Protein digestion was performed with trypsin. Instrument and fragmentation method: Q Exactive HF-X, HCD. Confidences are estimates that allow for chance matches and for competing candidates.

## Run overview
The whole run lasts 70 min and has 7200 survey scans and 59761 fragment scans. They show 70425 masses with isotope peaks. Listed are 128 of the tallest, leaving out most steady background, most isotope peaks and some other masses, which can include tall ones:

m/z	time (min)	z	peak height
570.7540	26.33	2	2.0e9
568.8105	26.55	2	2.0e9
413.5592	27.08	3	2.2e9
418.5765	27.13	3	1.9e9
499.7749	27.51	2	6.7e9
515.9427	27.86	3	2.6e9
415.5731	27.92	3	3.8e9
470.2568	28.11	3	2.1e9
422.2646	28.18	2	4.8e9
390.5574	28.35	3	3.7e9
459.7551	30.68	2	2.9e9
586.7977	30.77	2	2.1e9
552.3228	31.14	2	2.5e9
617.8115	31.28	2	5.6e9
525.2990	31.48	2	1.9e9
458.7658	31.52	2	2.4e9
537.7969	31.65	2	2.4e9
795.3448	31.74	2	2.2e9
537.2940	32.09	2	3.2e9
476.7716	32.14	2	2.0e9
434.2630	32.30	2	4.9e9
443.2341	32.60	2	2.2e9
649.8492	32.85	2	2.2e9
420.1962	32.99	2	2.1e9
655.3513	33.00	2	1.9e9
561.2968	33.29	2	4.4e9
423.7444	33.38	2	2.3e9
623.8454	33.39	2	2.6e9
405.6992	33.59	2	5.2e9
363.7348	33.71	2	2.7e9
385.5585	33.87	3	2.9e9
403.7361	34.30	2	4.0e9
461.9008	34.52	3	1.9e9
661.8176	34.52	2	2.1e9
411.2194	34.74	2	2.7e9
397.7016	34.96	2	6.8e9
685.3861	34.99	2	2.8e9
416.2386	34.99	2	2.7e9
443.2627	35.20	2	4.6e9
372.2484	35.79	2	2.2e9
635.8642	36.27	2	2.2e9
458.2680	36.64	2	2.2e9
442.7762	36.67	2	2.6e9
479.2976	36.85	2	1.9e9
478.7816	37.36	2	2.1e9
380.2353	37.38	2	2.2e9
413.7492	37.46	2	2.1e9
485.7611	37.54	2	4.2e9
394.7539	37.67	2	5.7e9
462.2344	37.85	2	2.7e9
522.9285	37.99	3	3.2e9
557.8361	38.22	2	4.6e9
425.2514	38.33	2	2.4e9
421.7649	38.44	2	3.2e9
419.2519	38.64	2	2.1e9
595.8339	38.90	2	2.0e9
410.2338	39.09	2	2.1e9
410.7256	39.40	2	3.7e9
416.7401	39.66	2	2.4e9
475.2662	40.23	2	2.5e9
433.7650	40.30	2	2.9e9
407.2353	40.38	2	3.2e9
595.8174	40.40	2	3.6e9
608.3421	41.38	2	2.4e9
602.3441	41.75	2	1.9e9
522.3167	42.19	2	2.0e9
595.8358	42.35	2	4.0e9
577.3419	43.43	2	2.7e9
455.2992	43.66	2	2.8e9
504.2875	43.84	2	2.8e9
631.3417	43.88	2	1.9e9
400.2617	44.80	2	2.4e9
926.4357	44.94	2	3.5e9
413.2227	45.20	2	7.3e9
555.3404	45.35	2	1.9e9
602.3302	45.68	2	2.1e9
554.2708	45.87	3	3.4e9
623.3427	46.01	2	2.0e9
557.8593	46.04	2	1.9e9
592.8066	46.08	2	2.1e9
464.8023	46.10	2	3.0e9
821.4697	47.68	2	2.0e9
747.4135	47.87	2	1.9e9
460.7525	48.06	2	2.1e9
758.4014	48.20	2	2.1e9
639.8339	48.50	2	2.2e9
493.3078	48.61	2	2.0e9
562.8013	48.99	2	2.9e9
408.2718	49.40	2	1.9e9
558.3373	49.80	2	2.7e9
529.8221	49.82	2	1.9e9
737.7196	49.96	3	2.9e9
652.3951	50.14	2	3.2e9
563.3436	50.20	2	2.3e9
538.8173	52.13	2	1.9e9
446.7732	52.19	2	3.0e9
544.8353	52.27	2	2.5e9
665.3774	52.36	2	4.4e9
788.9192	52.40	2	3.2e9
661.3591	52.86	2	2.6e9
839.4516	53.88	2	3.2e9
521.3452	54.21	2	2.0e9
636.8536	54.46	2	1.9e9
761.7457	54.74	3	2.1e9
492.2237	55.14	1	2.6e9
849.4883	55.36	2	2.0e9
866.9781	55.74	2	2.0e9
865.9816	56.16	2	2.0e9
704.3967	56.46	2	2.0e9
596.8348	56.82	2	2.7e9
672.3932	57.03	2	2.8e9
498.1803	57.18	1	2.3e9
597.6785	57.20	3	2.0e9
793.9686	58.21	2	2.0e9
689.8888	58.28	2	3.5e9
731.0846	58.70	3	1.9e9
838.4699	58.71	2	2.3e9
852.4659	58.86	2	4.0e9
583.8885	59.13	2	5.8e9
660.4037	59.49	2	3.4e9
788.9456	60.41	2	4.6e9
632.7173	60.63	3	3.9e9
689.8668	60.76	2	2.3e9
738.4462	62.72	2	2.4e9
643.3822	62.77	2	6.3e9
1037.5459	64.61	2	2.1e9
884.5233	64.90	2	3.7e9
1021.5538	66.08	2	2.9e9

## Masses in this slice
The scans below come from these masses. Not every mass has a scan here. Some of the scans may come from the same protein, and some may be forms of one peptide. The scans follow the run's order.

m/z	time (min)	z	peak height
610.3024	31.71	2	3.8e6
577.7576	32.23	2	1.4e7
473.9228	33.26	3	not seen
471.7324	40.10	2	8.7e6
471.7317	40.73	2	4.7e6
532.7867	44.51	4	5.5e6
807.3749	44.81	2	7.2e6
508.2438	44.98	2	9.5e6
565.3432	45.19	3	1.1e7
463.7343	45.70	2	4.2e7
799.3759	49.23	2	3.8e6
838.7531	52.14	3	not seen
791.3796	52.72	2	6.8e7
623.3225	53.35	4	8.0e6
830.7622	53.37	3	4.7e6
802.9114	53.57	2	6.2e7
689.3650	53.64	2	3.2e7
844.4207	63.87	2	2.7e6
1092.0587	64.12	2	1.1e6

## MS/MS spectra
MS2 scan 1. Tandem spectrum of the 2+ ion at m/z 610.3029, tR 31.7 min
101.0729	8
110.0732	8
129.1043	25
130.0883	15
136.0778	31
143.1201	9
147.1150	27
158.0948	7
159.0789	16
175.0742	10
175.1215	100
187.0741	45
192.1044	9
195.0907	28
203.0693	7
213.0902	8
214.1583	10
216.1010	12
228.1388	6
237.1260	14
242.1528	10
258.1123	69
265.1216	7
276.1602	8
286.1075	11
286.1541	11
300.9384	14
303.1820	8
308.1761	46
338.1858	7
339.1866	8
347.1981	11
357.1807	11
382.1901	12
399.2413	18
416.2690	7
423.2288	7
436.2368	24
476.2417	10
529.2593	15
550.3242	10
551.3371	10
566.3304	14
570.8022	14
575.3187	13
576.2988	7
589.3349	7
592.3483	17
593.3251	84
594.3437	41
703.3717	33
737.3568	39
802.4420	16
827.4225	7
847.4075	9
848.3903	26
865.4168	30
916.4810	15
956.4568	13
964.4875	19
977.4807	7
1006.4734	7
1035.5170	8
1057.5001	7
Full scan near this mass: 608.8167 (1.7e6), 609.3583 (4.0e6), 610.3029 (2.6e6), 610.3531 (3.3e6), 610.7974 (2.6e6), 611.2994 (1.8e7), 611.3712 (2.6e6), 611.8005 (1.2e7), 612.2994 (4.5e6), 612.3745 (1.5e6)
Explained peaks: 147.1150 y1 +K, 276.1602 y2 +E, 347.1981 y3 +A, 476.2417 y4 +E, 703.3717 y6 +NI, 802.4420 y7 +V, 916.4810 y8 +N, 203.0693 b2 +DS, 129.1043 y1-H2O, 130.0883 y1-NH3, 286.1075 b3-H2O, 175.0742 a2
Candidates, best first:
1. DSTNVNIEAEK - 0.90
Another precursor seems to contribute: DAAVQGQEFEK [z=2] - 187.0741 b2, 258.1123 b3, 357.1807 b4, 423.2288 y3, 737.3568 y6, 865.4168 y7, 964.4875 y8

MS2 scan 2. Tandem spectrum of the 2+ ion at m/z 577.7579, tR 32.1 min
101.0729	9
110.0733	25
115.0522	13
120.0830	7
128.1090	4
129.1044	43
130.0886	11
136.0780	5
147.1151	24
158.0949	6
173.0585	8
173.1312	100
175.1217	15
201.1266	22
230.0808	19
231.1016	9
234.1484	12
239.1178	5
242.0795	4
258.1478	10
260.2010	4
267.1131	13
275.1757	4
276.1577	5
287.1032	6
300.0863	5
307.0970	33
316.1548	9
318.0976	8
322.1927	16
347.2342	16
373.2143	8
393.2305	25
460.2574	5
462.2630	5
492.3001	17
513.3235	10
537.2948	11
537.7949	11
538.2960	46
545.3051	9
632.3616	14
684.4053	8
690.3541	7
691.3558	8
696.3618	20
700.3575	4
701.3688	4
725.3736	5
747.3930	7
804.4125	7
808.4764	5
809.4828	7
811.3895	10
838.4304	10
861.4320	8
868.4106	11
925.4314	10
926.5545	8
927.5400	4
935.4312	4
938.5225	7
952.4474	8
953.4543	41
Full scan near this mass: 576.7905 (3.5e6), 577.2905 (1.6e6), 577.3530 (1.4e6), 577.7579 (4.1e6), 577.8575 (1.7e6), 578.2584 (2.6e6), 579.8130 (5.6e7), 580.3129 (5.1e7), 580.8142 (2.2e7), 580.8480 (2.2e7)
Explained peaks: 175.1217 y1 +R, 322.1927 y2 +F, 393.2305 y3 +A, 492.3001 y4 +V, 696.3618 y6 +GM[Oxidation], 811.3895 y7 +D, 868.4106 y8 +G, 925.4314 y9 +G, 115.0522 b2 +GG, 230.0808 b3 +D, 287.1032 b4 +G, 158.0949 y1-NH3, 632.3616 y6-CH4SO, 747.3930 y7-CH4SO, 804.4125 y8-CH4SO, 861.4320 y9-CH4SO, 120.0830 imm. F
Candidates, best first:
1. GGDGGDGM[Oxidation]VAFR - 0.99
Another precursor seems to contribute: TVDFTENAQK [z=2] - 147.1151 y1, 201.1266 b2, 275.1757 y2, 316.1548 b3, 460.2574 y4, 690.3541 y6, 952.4474 y8

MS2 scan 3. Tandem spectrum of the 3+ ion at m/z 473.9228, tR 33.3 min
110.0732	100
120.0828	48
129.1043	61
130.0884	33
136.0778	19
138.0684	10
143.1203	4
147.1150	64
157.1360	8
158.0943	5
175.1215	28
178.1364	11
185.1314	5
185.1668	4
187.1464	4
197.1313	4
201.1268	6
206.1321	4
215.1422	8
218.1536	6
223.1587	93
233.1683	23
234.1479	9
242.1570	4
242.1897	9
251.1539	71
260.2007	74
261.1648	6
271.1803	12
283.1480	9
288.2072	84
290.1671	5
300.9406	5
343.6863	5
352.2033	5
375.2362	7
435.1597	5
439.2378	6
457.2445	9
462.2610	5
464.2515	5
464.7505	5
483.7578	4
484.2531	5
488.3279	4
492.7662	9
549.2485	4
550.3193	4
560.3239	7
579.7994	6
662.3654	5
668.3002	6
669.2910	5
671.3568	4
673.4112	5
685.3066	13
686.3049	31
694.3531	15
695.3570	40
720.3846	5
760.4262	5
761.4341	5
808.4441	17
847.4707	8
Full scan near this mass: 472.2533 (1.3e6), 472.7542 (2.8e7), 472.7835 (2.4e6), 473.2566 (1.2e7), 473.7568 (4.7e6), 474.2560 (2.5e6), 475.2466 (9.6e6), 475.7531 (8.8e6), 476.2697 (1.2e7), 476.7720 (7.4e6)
Explained peaks: 147.1150 y1 +K, 260.2007 y2 +I, 760.4262 y7, 847.4707 y8 +S, 492.7662 y9++ +H, 579.7994 y11++ +SS, 261.1648 b2 +FI, 129.1043 y1-H2O, 130.0884 y1-NH3, 242.1897 y2-H2O, 483.7578 y9-H2O++, 484.2531 y9-NH3++, 233.1683 a2, 110.0732 imm. H, 120.0828 imm. F, 761.4341 y7 M+1
Candidates, best first:
1. FISSHSASVNEIK picked at isotope +1 - 0.80

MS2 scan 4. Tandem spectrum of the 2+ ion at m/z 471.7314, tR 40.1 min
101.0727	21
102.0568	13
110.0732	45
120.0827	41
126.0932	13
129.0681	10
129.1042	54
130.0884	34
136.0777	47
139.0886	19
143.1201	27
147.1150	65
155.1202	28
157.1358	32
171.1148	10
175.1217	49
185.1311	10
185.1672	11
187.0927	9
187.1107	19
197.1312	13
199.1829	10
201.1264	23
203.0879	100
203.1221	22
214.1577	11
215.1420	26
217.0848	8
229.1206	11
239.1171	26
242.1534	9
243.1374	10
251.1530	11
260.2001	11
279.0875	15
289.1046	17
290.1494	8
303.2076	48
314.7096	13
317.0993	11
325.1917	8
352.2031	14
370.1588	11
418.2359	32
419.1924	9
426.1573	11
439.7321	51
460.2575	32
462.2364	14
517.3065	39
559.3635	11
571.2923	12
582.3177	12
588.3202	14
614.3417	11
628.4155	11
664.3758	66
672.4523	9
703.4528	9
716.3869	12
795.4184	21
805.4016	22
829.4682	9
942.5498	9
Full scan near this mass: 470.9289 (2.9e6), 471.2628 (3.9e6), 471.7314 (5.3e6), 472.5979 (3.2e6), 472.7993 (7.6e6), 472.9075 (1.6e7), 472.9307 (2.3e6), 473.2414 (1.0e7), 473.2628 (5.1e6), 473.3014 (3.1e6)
Explained peaks: 147.1150 y1 +K, 303.2076 y3 +GV, 418.2359 y4 +D, 517.3065 y5 +V, 664.3758 y6 +F, 795.4184 y7 +M, 279.0875 b2 +M[Oxidation]M, 426.1573 b3 +F, 129.1042 y1-H2O, 130.0884 y1-NH3, 439.7321 p-CH4SO++, 120.0827 imm. F
Candidates, best first:
1. M[Oxidation]MFVDGVK - 0.98
Another precursor seems to contribute: VMTHLIQQGLDR [z=3] - 175.1217 y1, 290.1494 y2, 460.2575 y4, 582.3177 b5, 588.3202 y5, 829.4682 y7, 942.5498 y8

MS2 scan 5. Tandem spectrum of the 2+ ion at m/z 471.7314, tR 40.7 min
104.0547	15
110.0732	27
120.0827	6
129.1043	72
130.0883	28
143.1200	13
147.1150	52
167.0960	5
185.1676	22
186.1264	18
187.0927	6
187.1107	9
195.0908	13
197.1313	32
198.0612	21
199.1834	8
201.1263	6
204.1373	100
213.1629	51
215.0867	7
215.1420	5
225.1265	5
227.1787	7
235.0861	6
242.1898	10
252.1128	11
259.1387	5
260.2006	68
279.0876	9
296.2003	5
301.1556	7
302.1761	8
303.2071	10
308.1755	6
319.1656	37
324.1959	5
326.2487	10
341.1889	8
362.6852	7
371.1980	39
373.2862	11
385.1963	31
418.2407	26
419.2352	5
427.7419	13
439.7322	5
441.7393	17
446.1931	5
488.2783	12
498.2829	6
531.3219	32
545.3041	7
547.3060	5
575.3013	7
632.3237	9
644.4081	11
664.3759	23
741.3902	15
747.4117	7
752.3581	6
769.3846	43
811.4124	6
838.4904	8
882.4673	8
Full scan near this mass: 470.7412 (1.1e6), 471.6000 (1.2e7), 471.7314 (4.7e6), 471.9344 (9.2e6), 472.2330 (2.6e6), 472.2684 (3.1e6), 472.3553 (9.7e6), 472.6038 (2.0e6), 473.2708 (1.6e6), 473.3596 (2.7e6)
The same precursor as scan 4. A modification may sit on another residue here, which would move the fragments between the two sites. Shared peaks include scan 4's b2, y1, y3 and y6.
Explained peaks: 147.1150 y1 +K, 303.2071 y3 +GV, 664.3759 y6 +FVD, 811.4124 y7 +M[Oxidation], 279.0876 b2 +MM[Oxidation], 129.1043 y1-H2O, 130.0883 y1-NH3, 747.4117 y7-CH4SO, 215.0867 b2-CH4SO, 439.7322 p-CH4SO++, 104.0547 imm. M, 120.0827 imm. F
Candidates, best first:
1. MM[Oxidation]FVDGVK - 0.70
2. M[Oxidation]MFVDGVK - 0.15
Localization is not certain.

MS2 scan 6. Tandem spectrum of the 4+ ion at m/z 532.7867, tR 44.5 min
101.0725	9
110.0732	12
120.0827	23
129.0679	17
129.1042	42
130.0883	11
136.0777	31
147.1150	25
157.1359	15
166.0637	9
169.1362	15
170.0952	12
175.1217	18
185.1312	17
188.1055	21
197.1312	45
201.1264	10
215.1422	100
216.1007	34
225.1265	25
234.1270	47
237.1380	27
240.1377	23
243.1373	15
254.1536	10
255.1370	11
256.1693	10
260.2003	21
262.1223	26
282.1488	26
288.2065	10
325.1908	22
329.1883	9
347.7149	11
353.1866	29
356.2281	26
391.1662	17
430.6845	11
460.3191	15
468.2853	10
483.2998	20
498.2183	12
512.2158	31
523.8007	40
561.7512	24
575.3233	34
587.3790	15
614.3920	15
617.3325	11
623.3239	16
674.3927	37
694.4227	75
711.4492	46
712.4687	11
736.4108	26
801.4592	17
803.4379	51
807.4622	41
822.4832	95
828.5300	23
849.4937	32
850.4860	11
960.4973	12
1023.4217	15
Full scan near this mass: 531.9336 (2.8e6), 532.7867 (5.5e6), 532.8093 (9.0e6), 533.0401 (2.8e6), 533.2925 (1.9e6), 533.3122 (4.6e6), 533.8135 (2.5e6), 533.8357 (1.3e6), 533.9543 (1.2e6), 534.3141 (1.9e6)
Explained peaks: 147.1150 y1 +K, 460.3191 y4 +TIV, 614.3920 y6 +PG, 711.4492 y7 +P, 356.2281 y7++, 430.6845 b9++, 1023.4217 b10 +Y, 512.2158 b10++, 561.7512 b11++ +V, 129.1042 y1-H2O, 130.0883 y1-NH3, 694.4227 y7-NH3, 347.7149 y7-NH3++, 353.1866 int(PPGT), 468.2853 int(PGTIV), 110.0732 imm. H, 136.0777 imm. Y
Candidates, best first:
1. GMHGHGAPDYVVPVPPGTIVK - 0.90

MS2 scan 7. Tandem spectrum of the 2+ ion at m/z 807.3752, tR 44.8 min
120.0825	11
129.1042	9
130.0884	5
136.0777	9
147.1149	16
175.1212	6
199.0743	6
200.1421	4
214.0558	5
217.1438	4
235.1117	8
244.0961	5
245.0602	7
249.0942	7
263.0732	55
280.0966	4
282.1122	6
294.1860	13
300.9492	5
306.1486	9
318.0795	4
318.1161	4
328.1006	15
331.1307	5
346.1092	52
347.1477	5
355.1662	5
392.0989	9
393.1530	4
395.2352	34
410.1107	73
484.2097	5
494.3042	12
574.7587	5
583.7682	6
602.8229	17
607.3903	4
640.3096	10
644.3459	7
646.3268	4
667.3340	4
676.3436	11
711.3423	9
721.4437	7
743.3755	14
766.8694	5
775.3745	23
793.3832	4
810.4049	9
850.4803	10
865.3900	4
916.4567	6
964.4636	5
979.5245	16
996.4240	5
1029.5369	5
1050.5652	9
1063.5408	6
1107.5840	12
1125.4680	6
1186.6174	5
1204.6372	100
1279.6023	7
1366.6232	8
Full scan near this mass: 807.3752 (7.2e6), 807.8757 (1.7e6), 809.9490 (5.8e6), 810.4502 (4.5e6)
Explained peaks: 147.1149 y1 +K, 294.1860 y2 +F, 395.2352 y3 +T, 494.3042 y4 +V, 607.3903 y5 +L, 850.4803 y7 +EN, 979.5245 y8 +E, 1050.5652 y9 +A, 1107.5840 y10 +G, 1204.6372 y11 +P, 602.8229 y11++, 676.3436 y12++ +M[Oxidation], 263.0732 b2 +M[Oxidation]D, 410.1107 b3 +M[Oxidation], 129.1042 y1-H2O, 130.0884 y1-NH3, 1186.6174 y11-H2O, 644.3459 y12-CH4SO++, 667.3340 y12-H2O++, 199.0743 b2-CH4SO, 245.0602 b2-H2O, 346.1092 b3-CH4SO, 392.0989 b3-H2O, 775.3745 p-CH4SO++, 244.0961 int(EN), 355.1662 int(PGAE), 484.2097 int(PGAEE), 120.0825 imm. F
Candidates, best first:
1. M[Oxidation]DM[Oxidation]PGAEENLVTFK - 0.99
Another precursor seems to contribute: TM[Oxidation]AGLEMTEEMAER [z=2] - 175.1212 y1, 249.0942 b2, 865.3900 y7, 996.4240 y8, 1125.4680 y9, 1366.6232 y12

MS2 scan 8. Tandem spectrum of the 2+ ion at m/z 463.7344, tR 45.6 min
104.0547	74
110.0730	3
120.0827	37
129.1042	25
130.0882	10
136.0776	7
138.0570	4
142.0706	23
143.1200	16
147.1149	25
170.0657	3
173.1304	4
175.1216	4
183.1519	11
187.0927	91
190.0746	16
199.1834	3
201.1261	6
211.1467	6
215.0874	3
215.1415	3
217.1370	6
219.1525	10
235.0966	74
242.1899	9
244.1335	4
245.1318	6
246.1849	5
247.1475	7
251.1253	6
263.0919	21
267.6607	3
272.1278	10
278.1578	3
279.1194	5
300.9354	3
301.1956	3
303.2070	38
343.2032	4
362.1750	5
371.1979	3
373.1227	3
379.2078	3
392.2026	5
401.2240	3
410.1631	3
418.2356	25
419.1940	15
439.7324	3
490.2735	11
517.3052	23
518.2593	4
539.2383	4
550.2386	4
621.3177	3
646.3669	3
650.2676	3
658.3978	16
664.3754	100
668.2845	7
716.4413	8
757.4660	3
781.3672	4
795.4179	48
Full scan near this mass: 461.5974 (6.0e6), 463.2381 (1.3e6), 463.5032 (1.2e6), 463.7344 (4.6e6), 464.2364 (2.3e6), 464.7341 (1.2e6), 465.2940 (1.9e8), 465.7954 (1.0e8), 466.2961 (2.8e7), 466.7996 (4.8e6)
Against scan 4, this peptide measures about 15.99 Da lighter. The peaks in common include that scan's y1, y3, y4, y5, y6 and y7. Moved by the same mass: that scan's b2 to 263.0919, b3 to 410.1631.
Explained peaks: 147.1149 y1 +K, 246.1849 y2 +V, 303.2070 y3 +G, 418.2356 y4 +D, 517.3052 y5 +V, 664.3754 y6 +F, 795.4179 y7 +M, 263.0919 b2 +MM, 410.1631 b3 +F, 129.1042 y1-H2O, 130.0882 y1-NH3, 646.3669 y6-H2O, 235.0966 a2, 219.1525 int(FV-CO), 247.1475 int(FV), 251.1253 int(MF-CO), 272.1278 int(VDG), 279.1194 int(MF), 362.1750 int(FVD), 371.1979 int(VDGV), 104.0547 imm. M, 120.0827 imm. F
Candidates, best first:
1. MMFVDGVK - 0.99

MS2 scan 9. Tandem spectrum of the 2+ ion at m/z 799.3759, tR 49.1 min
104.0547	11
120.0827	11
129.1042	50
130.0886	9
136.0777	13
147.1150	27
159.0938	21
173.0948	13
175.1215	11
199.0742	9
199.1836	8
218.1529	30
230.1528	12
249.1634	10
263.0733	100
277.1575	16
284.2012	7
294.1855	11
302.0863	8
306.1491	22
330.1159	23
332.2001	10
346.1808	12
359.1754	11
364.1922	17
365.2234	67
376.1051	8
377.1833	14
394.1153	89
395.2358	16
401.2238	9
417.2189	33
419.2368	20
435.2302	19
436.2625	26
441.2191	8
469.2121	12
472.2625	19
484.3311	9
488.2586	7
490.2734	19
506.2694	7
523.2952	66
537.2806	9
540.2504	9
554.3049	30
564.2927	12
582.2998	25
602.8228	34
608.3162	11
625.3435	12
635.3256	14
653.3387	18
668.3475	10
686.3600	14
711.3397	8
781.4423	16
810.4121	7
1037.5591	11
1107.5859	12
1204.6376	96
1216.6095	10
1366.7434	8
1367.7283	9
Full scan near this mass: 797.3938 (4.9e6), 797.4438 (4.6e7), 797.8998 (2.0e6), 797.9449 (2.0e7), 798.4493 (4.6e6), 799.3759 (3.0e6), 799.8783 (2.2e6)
Relative to scan 7, this peptide measures about 16.00 Da lighter. Shared peaks include that scan's b2, y1, y2, y3, y10, y11 and y11++. Shifted by that mass, divided by the ion's charge: that scan's b3 to 394.1153, y12++ to 668.3475.
Explained peaks: 147.1150 y1 +K, 294.1855 y2 +F, 395.2358 y3 +T, 1107.5859 y10, 1204.6376 y11 +P, 602.8228 y11++, 668.3475 y12++ +M, 263.0733 b2 +M[Oxidation]D, 394.1153 b3 +M, 129.1042 y1-H2O, 130.0886 y1-NH3, 277.1575 y2-NH3, 199.0742 b2-CH4SO, 330.1159 b3-CH4SO, 376.1051 b3-H2O, 104.0547 imm. M, 120.0827 imm. F
Candidates, best first:
1. M[Oxidation]DMPGAEENLVTFK - 0.90

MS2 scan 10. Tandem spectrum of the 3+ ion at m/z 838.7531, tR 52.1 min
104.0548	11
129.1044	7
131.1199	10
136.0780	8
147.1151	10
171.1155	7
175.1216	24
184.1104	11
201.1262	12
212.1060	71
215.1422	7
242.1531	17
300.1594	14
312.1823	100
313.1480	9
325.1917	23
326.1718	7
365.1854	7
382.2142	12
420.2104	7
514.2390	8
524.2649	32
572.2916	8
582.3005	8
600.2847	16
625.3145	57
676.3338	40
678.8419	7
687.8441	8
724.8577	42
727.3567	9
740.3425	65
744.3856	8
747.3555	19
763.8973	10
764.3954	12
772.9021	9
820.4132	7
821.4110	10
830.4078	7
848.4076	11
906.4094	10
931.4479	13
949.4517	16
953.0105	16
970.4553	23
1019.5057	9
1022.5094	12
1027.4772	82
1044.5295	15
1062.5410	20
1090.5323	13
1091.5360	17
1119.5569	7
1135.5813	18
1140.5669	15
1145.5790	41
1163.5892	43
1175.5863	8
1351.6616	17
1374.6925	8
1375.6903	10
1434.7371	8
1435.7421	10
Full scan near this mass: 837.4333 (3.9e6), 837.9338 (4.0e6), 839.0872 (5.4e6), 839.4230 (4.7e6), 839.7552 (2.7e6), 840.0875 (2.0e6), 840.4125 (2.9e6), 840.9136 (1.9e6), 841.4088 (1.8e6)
Explained peaks: 175.1216 y1 +R, 312.1823 y2 +H, 524.2649 y4 +PD, 625.3145 y5 +T, 740.3425 y6 +D, 420.2104 y7++ +V, 970.4553 y8 +M, 1027.4772 y9 +G, 514.2390 y9++, 1140.5669 y10 +L, 1351.6616 y12 +PN, 676.3338 y12++, 300.1594 b3 +IAD, 600.2847 b5 +YH, 747.3555 b6 +F, 848.4076 b7 +T, 949.4517 b8 +T, 1062.5410 b9 +L, 1163.5892 b10 +T, 582.3005 b10++, 1374.6925 b12 +PN, 687.8441 b12++, 744.3856 b13++ +L, 772.9021 b14++ +G, 1044.5295 b19++, 931.4479 b8-H2O, 1145.5790 b10-H2O, 678.8419 b12-H2O++, 763.8973 b14-H2O++, 764.3954 b14-NH3++, 572.2916 a5, 820.4132 a7, 171.1155 int(LG), 184.1104 int(PN-CO), 212.1060 int(PN), 215.1422 int(TL), 325.1917 int(PNL), 382.2142 int(PNLG), 104.0548 imm. M, 136.0780 imm. Y, 1375.6903 b12 M+1
Candidates, best first:
1. IADYHFTTLTPNLGMVDTPDHR - 0.99

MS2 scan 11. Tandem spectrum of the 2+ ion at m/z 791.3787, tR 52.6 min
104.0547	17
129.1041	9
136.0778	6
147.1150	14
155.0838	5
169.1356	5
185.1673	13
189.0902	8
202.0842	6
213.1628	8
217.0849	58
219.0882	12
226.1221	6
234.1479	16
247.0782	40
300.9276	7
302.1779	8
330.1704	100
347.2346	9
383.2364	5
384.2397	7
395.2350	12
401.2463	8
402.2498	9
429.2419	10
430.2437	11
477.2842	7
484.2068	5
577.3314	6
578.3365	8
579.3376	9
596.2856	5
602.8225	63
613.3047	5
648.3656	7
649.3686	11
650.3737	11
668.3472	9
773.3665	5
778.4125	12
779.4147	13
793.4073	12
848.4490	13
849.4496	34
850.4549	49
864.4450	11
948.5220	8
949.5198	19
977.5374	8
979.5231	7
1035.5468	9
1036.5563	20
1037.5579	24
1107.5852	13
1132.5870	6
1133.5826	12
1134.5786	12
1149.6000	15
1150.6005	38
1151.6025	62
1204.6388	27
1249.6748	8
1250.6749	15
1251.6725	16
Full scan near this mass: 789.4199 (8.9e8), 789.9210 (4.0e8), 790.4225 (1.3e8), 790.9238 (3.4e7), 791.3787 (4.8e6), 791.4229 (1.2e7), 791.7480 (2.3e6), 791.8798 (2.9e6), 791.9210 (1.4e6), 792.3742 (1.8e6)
Against scan 9, the neutral mass is about 15.99 Da lighter. The peaks in common include that scan's y1, y3, y10, y11, y11++ and y12++. Shifted by that mass: that scan's b2 to 247.0782.
Explained peaks: 147.1150 y1 +K, 395.2350 y3 +TF, 979.5231 y8, 1107.5852 y10 +GA, 1204.6388 y11 +P, 602.8225 y11++, 668.3472 y12++ +M, 247.0782 b2 +MD, 129.1041 y1-H2O, 226.1221 int(PGA), 104.0547 imm. M
Candidates, best first:
1. MDMPGAEENLVTFK - 0.99

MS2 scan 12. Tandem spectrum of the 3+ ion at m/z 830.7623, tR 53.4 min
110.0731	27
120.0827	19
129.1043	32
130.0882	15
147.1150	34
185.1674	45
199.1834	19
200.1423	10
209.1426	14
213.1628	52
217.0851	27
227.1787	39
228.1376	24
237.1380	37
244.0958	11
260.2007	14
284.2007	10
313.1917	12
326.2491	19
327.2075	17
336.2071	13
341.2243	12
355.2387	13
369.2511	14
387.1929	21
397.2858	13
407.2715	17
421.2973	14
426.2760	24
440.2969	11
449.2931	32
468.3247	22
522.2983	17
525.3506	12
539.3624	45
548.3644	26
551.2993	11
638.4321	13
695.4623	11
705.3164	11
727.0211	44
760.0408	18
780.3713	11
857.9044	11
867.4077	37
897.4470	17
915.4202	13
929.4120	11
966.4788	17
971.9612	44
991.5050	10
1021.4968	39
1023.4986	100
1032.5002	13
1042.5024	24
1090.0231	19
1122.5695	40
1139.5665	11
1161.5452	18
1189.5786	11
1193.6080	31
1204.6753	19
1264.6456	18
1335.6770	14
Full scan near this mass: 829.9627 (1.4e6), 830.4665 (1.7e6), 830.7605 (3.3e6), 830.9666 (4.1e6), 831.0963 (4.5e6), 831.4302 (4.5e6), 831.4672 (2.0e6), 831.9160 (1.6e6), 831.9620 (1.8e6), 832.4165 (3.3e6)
Explained peaks: 147.1150 y1 +K, 260.2007 y2 +L, 407.2715 y3 +F, 522.2983 y4 +D, 897.4470 y7 +PYD, 857.9044 y15++, 915.4202 y16++ +D, 971.9612 y17++ +I, 1021.4968 y18++ +V, 1090.0231 y19++ +H, 727.0211 y19+++, 1139.5665 y20++ +V, 760.0408 y20+++, 213.1628 b2 +VI, 449.2931 b4 +VH, 548.3644 b5 +V, 1042.5024 b19++, 129.1043 y1-H2O, 130.0882 y1-NH3, 185.1674 a2, 421.2973 a4, 336.2071 int(VHV), 110.0731 imm. H, 120.0827 imm. F
Candidates, best first:
1. VIVHVIDMAGTEGRDPYDDFLK - 0.99
Another precursor seems to contribute: LLVAAAVGVSNDTFQR [z=2] - 227.1787 b2, 326.2491 b3, 397.2858 b4, 468.3247 b5, 539.3624 b6, 551.2993 y4, 638.4321 b7, 780.3713 y6, 867.4077 y7, 966.4788 y8, 1023.4986 y9, 1122.5695 y10, 1193.6080 y11, 1264.6456 y12, 1335.6770 y13

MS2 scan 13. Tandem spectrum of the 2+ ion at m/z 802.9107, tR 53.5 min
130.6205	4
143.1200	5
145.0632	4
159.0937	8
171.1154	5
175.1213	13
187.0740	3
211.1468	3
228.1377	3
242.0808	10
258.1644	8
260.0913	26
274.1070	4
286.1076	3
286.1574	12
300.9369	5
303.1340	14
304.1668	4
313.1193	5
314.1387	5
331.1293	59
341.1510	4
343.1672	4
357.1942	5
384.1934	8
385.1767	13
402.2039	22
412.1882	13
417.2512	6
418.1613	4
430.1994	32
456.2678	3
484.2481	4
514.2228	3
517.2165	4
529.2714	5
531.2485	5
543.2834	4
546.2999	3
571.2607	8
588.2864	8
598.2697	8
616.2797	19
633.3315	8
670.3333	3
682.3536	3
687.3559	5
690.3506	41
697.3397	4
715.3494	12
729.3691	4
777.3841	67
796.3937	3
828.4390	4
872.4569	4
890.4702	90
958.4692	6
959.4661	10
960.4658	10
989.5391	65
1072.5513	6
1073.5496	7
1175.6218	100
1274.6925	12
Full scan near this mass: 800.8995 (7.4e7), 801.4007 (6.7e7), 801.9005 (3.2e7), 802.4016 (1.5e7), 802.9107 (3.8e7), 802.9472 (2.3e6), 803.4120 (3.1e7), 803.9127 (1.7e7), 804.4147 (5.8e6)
Explained peaks: 175.1213 y1 +R, 304.1668 y2 +E, 417.2512 y3 +I, 546.2999 y4 +E, 633.3315 y5 +S, 690.3506 y6 +G, 777.3841 y7 +S, 890.4702 y8 +L, 989.5391 y9 +V, 1175.6218 y10 +W, 1274.6925 y11 +V, 145.0632 b2 +GS, 260.0913 b3 +D, 331.1293 b4 +A, 430.1994 b5 +V, 616.2797 b6 +W, 715.3494 b7 +V, 828.4390 b8 +L, 286.1574 y2-H2O, 529.2714 y4-NH3, 872.4569 y8-H2O, 242.0808 b3-H2O, 313.1193 b4-H2O, 412.1882 b5-H2O, 598.2697 b6-H2O, 697.3397 b7-H2O, 303.1340 a4, 402.2039 a5, 588.2864 a6, 687.3559 a7, 143.1200 int(AV-CO), 171.1154 int(AV), 187.0740 int(DA), 274.1070 int(SDA), 357.1942 int(AVW), 456.2678 int(AVWV), 159.0937 imm. W
Candidates, best first:
1. GSDAVWVLSGSEIER - 0.99

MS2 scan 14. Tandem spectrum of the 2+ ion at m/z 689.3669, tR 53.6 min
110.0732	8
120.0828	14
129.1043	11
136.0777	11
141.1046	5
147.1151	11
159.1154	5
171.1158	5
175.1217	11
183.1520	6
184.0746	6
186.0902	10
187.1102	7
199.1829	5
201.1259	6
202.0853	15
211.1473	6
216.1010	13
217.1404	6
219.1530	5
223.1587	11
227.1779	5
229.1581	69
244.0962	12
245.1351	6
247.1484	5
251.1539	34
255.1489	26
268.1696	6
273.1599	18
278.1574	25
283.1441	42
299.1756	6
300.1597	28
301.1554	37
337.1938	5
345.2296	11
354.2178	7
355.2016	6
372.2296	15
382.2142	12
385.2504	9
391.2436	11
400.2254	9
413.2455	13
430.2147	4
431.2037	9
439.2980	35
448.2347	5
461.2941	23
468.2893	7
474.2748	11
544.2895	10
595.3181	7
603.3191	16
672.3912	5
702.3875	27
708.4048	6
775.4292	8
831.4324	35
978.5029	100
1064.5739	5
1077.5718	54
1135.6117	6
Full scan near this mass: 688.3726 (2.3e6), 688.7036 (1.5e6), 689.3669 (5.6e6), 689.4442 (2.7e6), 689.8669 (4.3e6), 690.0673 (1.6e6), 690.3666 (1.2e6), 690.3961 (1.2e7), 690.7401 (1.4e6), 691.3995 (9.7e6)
Explained peaks: 175.1217 y1 +R, 345.2296 y3 +GL, 474.2748 y4 +E, 603.3191 y5 +E, 702.3875 y6 +V, 831.4324 y7 +E, 978.5029 y8 +F, 1077.5718 y9 +V, 202.0853 b3 +GGS, 301.1554 b4 +V, 400.2254 b5 +V, 184.0746 b3-H2O, 283.1441 b4-H2O, 382.2142 b5-H2O, 273.1599 a4, 372.2296 a5, 159.1154 int(SV-CO), 171.1158 int(GL), 187.1102 int(SV), 219.1530 int(VF-CO), 247.1484 int(VF), 300.1597 int(EGL), 120.0828 imm. F
Candidates, best first:
1. GGSVVFEVEEGLR - 0.99

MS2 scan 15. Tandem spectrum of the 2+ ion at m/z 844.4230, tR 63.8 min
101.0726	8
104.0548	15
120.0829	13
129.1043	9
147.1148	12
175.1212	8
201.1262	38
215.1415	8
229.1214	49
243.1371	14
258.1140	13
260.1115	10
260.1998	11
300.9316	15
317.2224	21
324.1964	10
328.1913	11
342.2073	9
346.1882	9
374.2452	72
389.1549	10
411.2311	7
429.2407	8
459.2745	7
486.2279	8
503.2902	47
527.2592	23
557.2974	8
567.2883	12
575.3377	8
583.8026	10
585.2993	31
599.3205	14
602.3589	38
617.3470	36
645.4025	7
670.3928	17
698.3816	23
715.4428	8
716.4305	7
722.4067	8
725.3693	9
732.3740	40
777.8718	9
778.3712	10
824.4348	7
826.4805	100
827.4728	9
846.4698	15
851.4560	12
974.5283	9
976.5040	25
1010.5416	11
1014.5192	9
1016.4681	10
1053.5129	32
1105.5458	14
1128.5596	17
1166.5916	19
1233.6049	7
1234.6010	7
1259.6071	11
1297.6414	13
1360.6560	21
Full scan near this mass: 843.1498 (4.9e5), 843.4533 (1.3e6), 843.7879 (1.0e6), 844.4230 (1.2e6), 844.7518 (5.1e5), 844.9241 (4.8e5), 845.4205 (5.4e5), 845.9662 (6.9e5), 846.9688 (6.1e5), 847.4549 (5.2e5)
Explained peaks: 175.1212 y1 +R, 575.3377 y4 +WIT, 722.4067 y5 +F, 851.4560 y6 +E, 1014.5192 y7 +Y, 1128.5596 y8 +N, 1259.6071 y9 +M, 1360.6560 y10 +T, 229.1214 b2 +DL, 328.1913 b3 +V, 429.2407 b4 +T, 411.2311 b4-H2O, 201.1262 a2, 104.0548 imm. M, 120.0829 imm. F
Candidates, best first:
1. DLVTMNYEFWITR - 0.99

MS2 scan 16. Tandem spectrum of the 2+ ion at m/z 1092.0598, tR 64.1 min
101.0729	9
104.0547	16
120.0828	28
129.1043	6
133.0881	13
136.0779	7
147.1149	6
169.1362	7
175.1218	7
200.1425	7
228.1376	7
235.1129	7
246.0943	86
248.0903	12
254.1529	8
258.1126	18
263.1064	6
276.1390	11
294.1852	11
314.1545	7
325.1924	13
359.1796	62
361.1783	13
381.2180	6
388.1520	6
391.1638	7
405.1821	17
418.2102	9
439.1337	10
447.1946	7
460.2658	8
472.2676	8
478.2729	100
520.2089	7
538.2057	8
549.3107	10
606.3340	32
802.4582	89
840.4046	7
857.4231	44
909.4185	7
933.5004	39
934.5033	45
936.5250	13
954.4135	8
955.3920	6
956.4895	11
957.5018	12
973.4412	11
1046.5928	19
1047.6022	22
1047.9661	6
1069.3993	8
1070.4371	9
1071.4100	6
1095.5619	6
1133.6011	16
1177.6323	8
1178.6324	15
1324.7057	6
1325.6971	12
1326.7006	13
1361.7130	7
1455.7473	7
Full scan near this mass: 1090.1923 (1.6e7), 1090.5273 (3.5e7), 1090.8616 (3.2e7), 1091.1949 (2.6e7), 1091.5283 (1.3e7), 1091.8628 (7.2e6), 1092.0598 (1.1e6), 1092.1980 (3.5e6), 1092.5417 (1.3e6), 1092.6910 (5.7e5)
Explained peaks: 147.1149 y1 +K, 1133.6011 y11, 1361.7130 y13 +DL, 439.1337 b3 +DYC[Carbamidomethyl], 538.2057 b4 +V, 129.1043 y1-H2O, 120.0828 imm. F, 136.0779 imm. Y
Candidates, best first:
1. DYC[Carbamidomethyl]VIAVDLPGFGESEILGK picked at isotope +1 - 0.35

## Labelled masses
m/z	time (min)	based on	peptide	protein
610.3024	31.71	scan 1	DSTNVNIEAEK	Alpha/beta hydrolase (A0A291C161)
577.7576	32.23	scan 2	GGDGGDGM[Oxidation]VAFR	obgE
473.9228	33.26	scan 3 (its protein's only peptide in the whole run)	FISSHSASVNEIK picked at isotope +1 (uncertain)	GNAT family N-acetyltransferase (A0A1D2KTP5), if the peptide is right (rests on one peptide)
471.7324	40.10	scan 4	M[Oxidation]MFVDGVK	obgE
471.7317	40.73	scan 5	MM[Oxidation]FVDGVK (site uncertain)	obgE
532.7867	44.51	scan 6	GMHGHGAPDYVVPVPPGTIVK	obgE
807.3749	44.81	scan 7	M[Oxidation]DM[Oxidation]PGAEENLVTFK	obgE
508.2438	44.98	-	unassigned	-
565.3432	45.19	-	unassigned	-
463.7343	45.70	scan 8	MMFVDGVK	obgE
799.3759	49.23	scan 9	M[Oxidation]DMPGAEENLVTFK	obgE
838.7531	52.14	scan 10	IADYHFTTLTPNLGMVDTPDHR	obgE
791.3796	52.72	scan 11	MDMPGAEENLVTFK	obgE
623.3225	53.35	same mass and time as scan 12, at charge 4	VIVHVIDMAGTEGRDPYDDFLK	obgE
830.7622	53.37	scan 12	VIVHVIDMAGTEGRDPYDDFLK	obgE
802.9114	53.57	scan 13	GSDAVWVLSGSEIER	obgE
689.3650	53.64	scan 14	GGSVVFEVEEGLR	obgE
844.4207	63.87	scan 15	DLVTMNYEFWITR	Alpha/beta hydrolase (A0A291C161)
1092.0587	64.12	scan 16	DYC[Carbamidomethyl]VIAVDLPGFGESEILGK picked at isotope +1 (only a guess)	Alpha/beta hydrolase (A0A291C161), if the peptide is right

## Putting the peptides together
- Scans 1 and 15: 2 peptides of Alpha/beta hydrolase (CNY62_12350, A0A291C161). These scans cover residues 119-131 and 134-144 of its 239 residues. Scan 16 may belong here too.
- Scans 2, 4, 5, 6, 7, 8, 9, 10, 11, 12, 13 and 14: 8 peptides of GTPase Obg (obgE, A0A2X0QI09). These scans cover residues 1-8, 13-24, 42-54, 77-97, 186-207, 240-261, 285-298 and 363-377 of its 428 residues.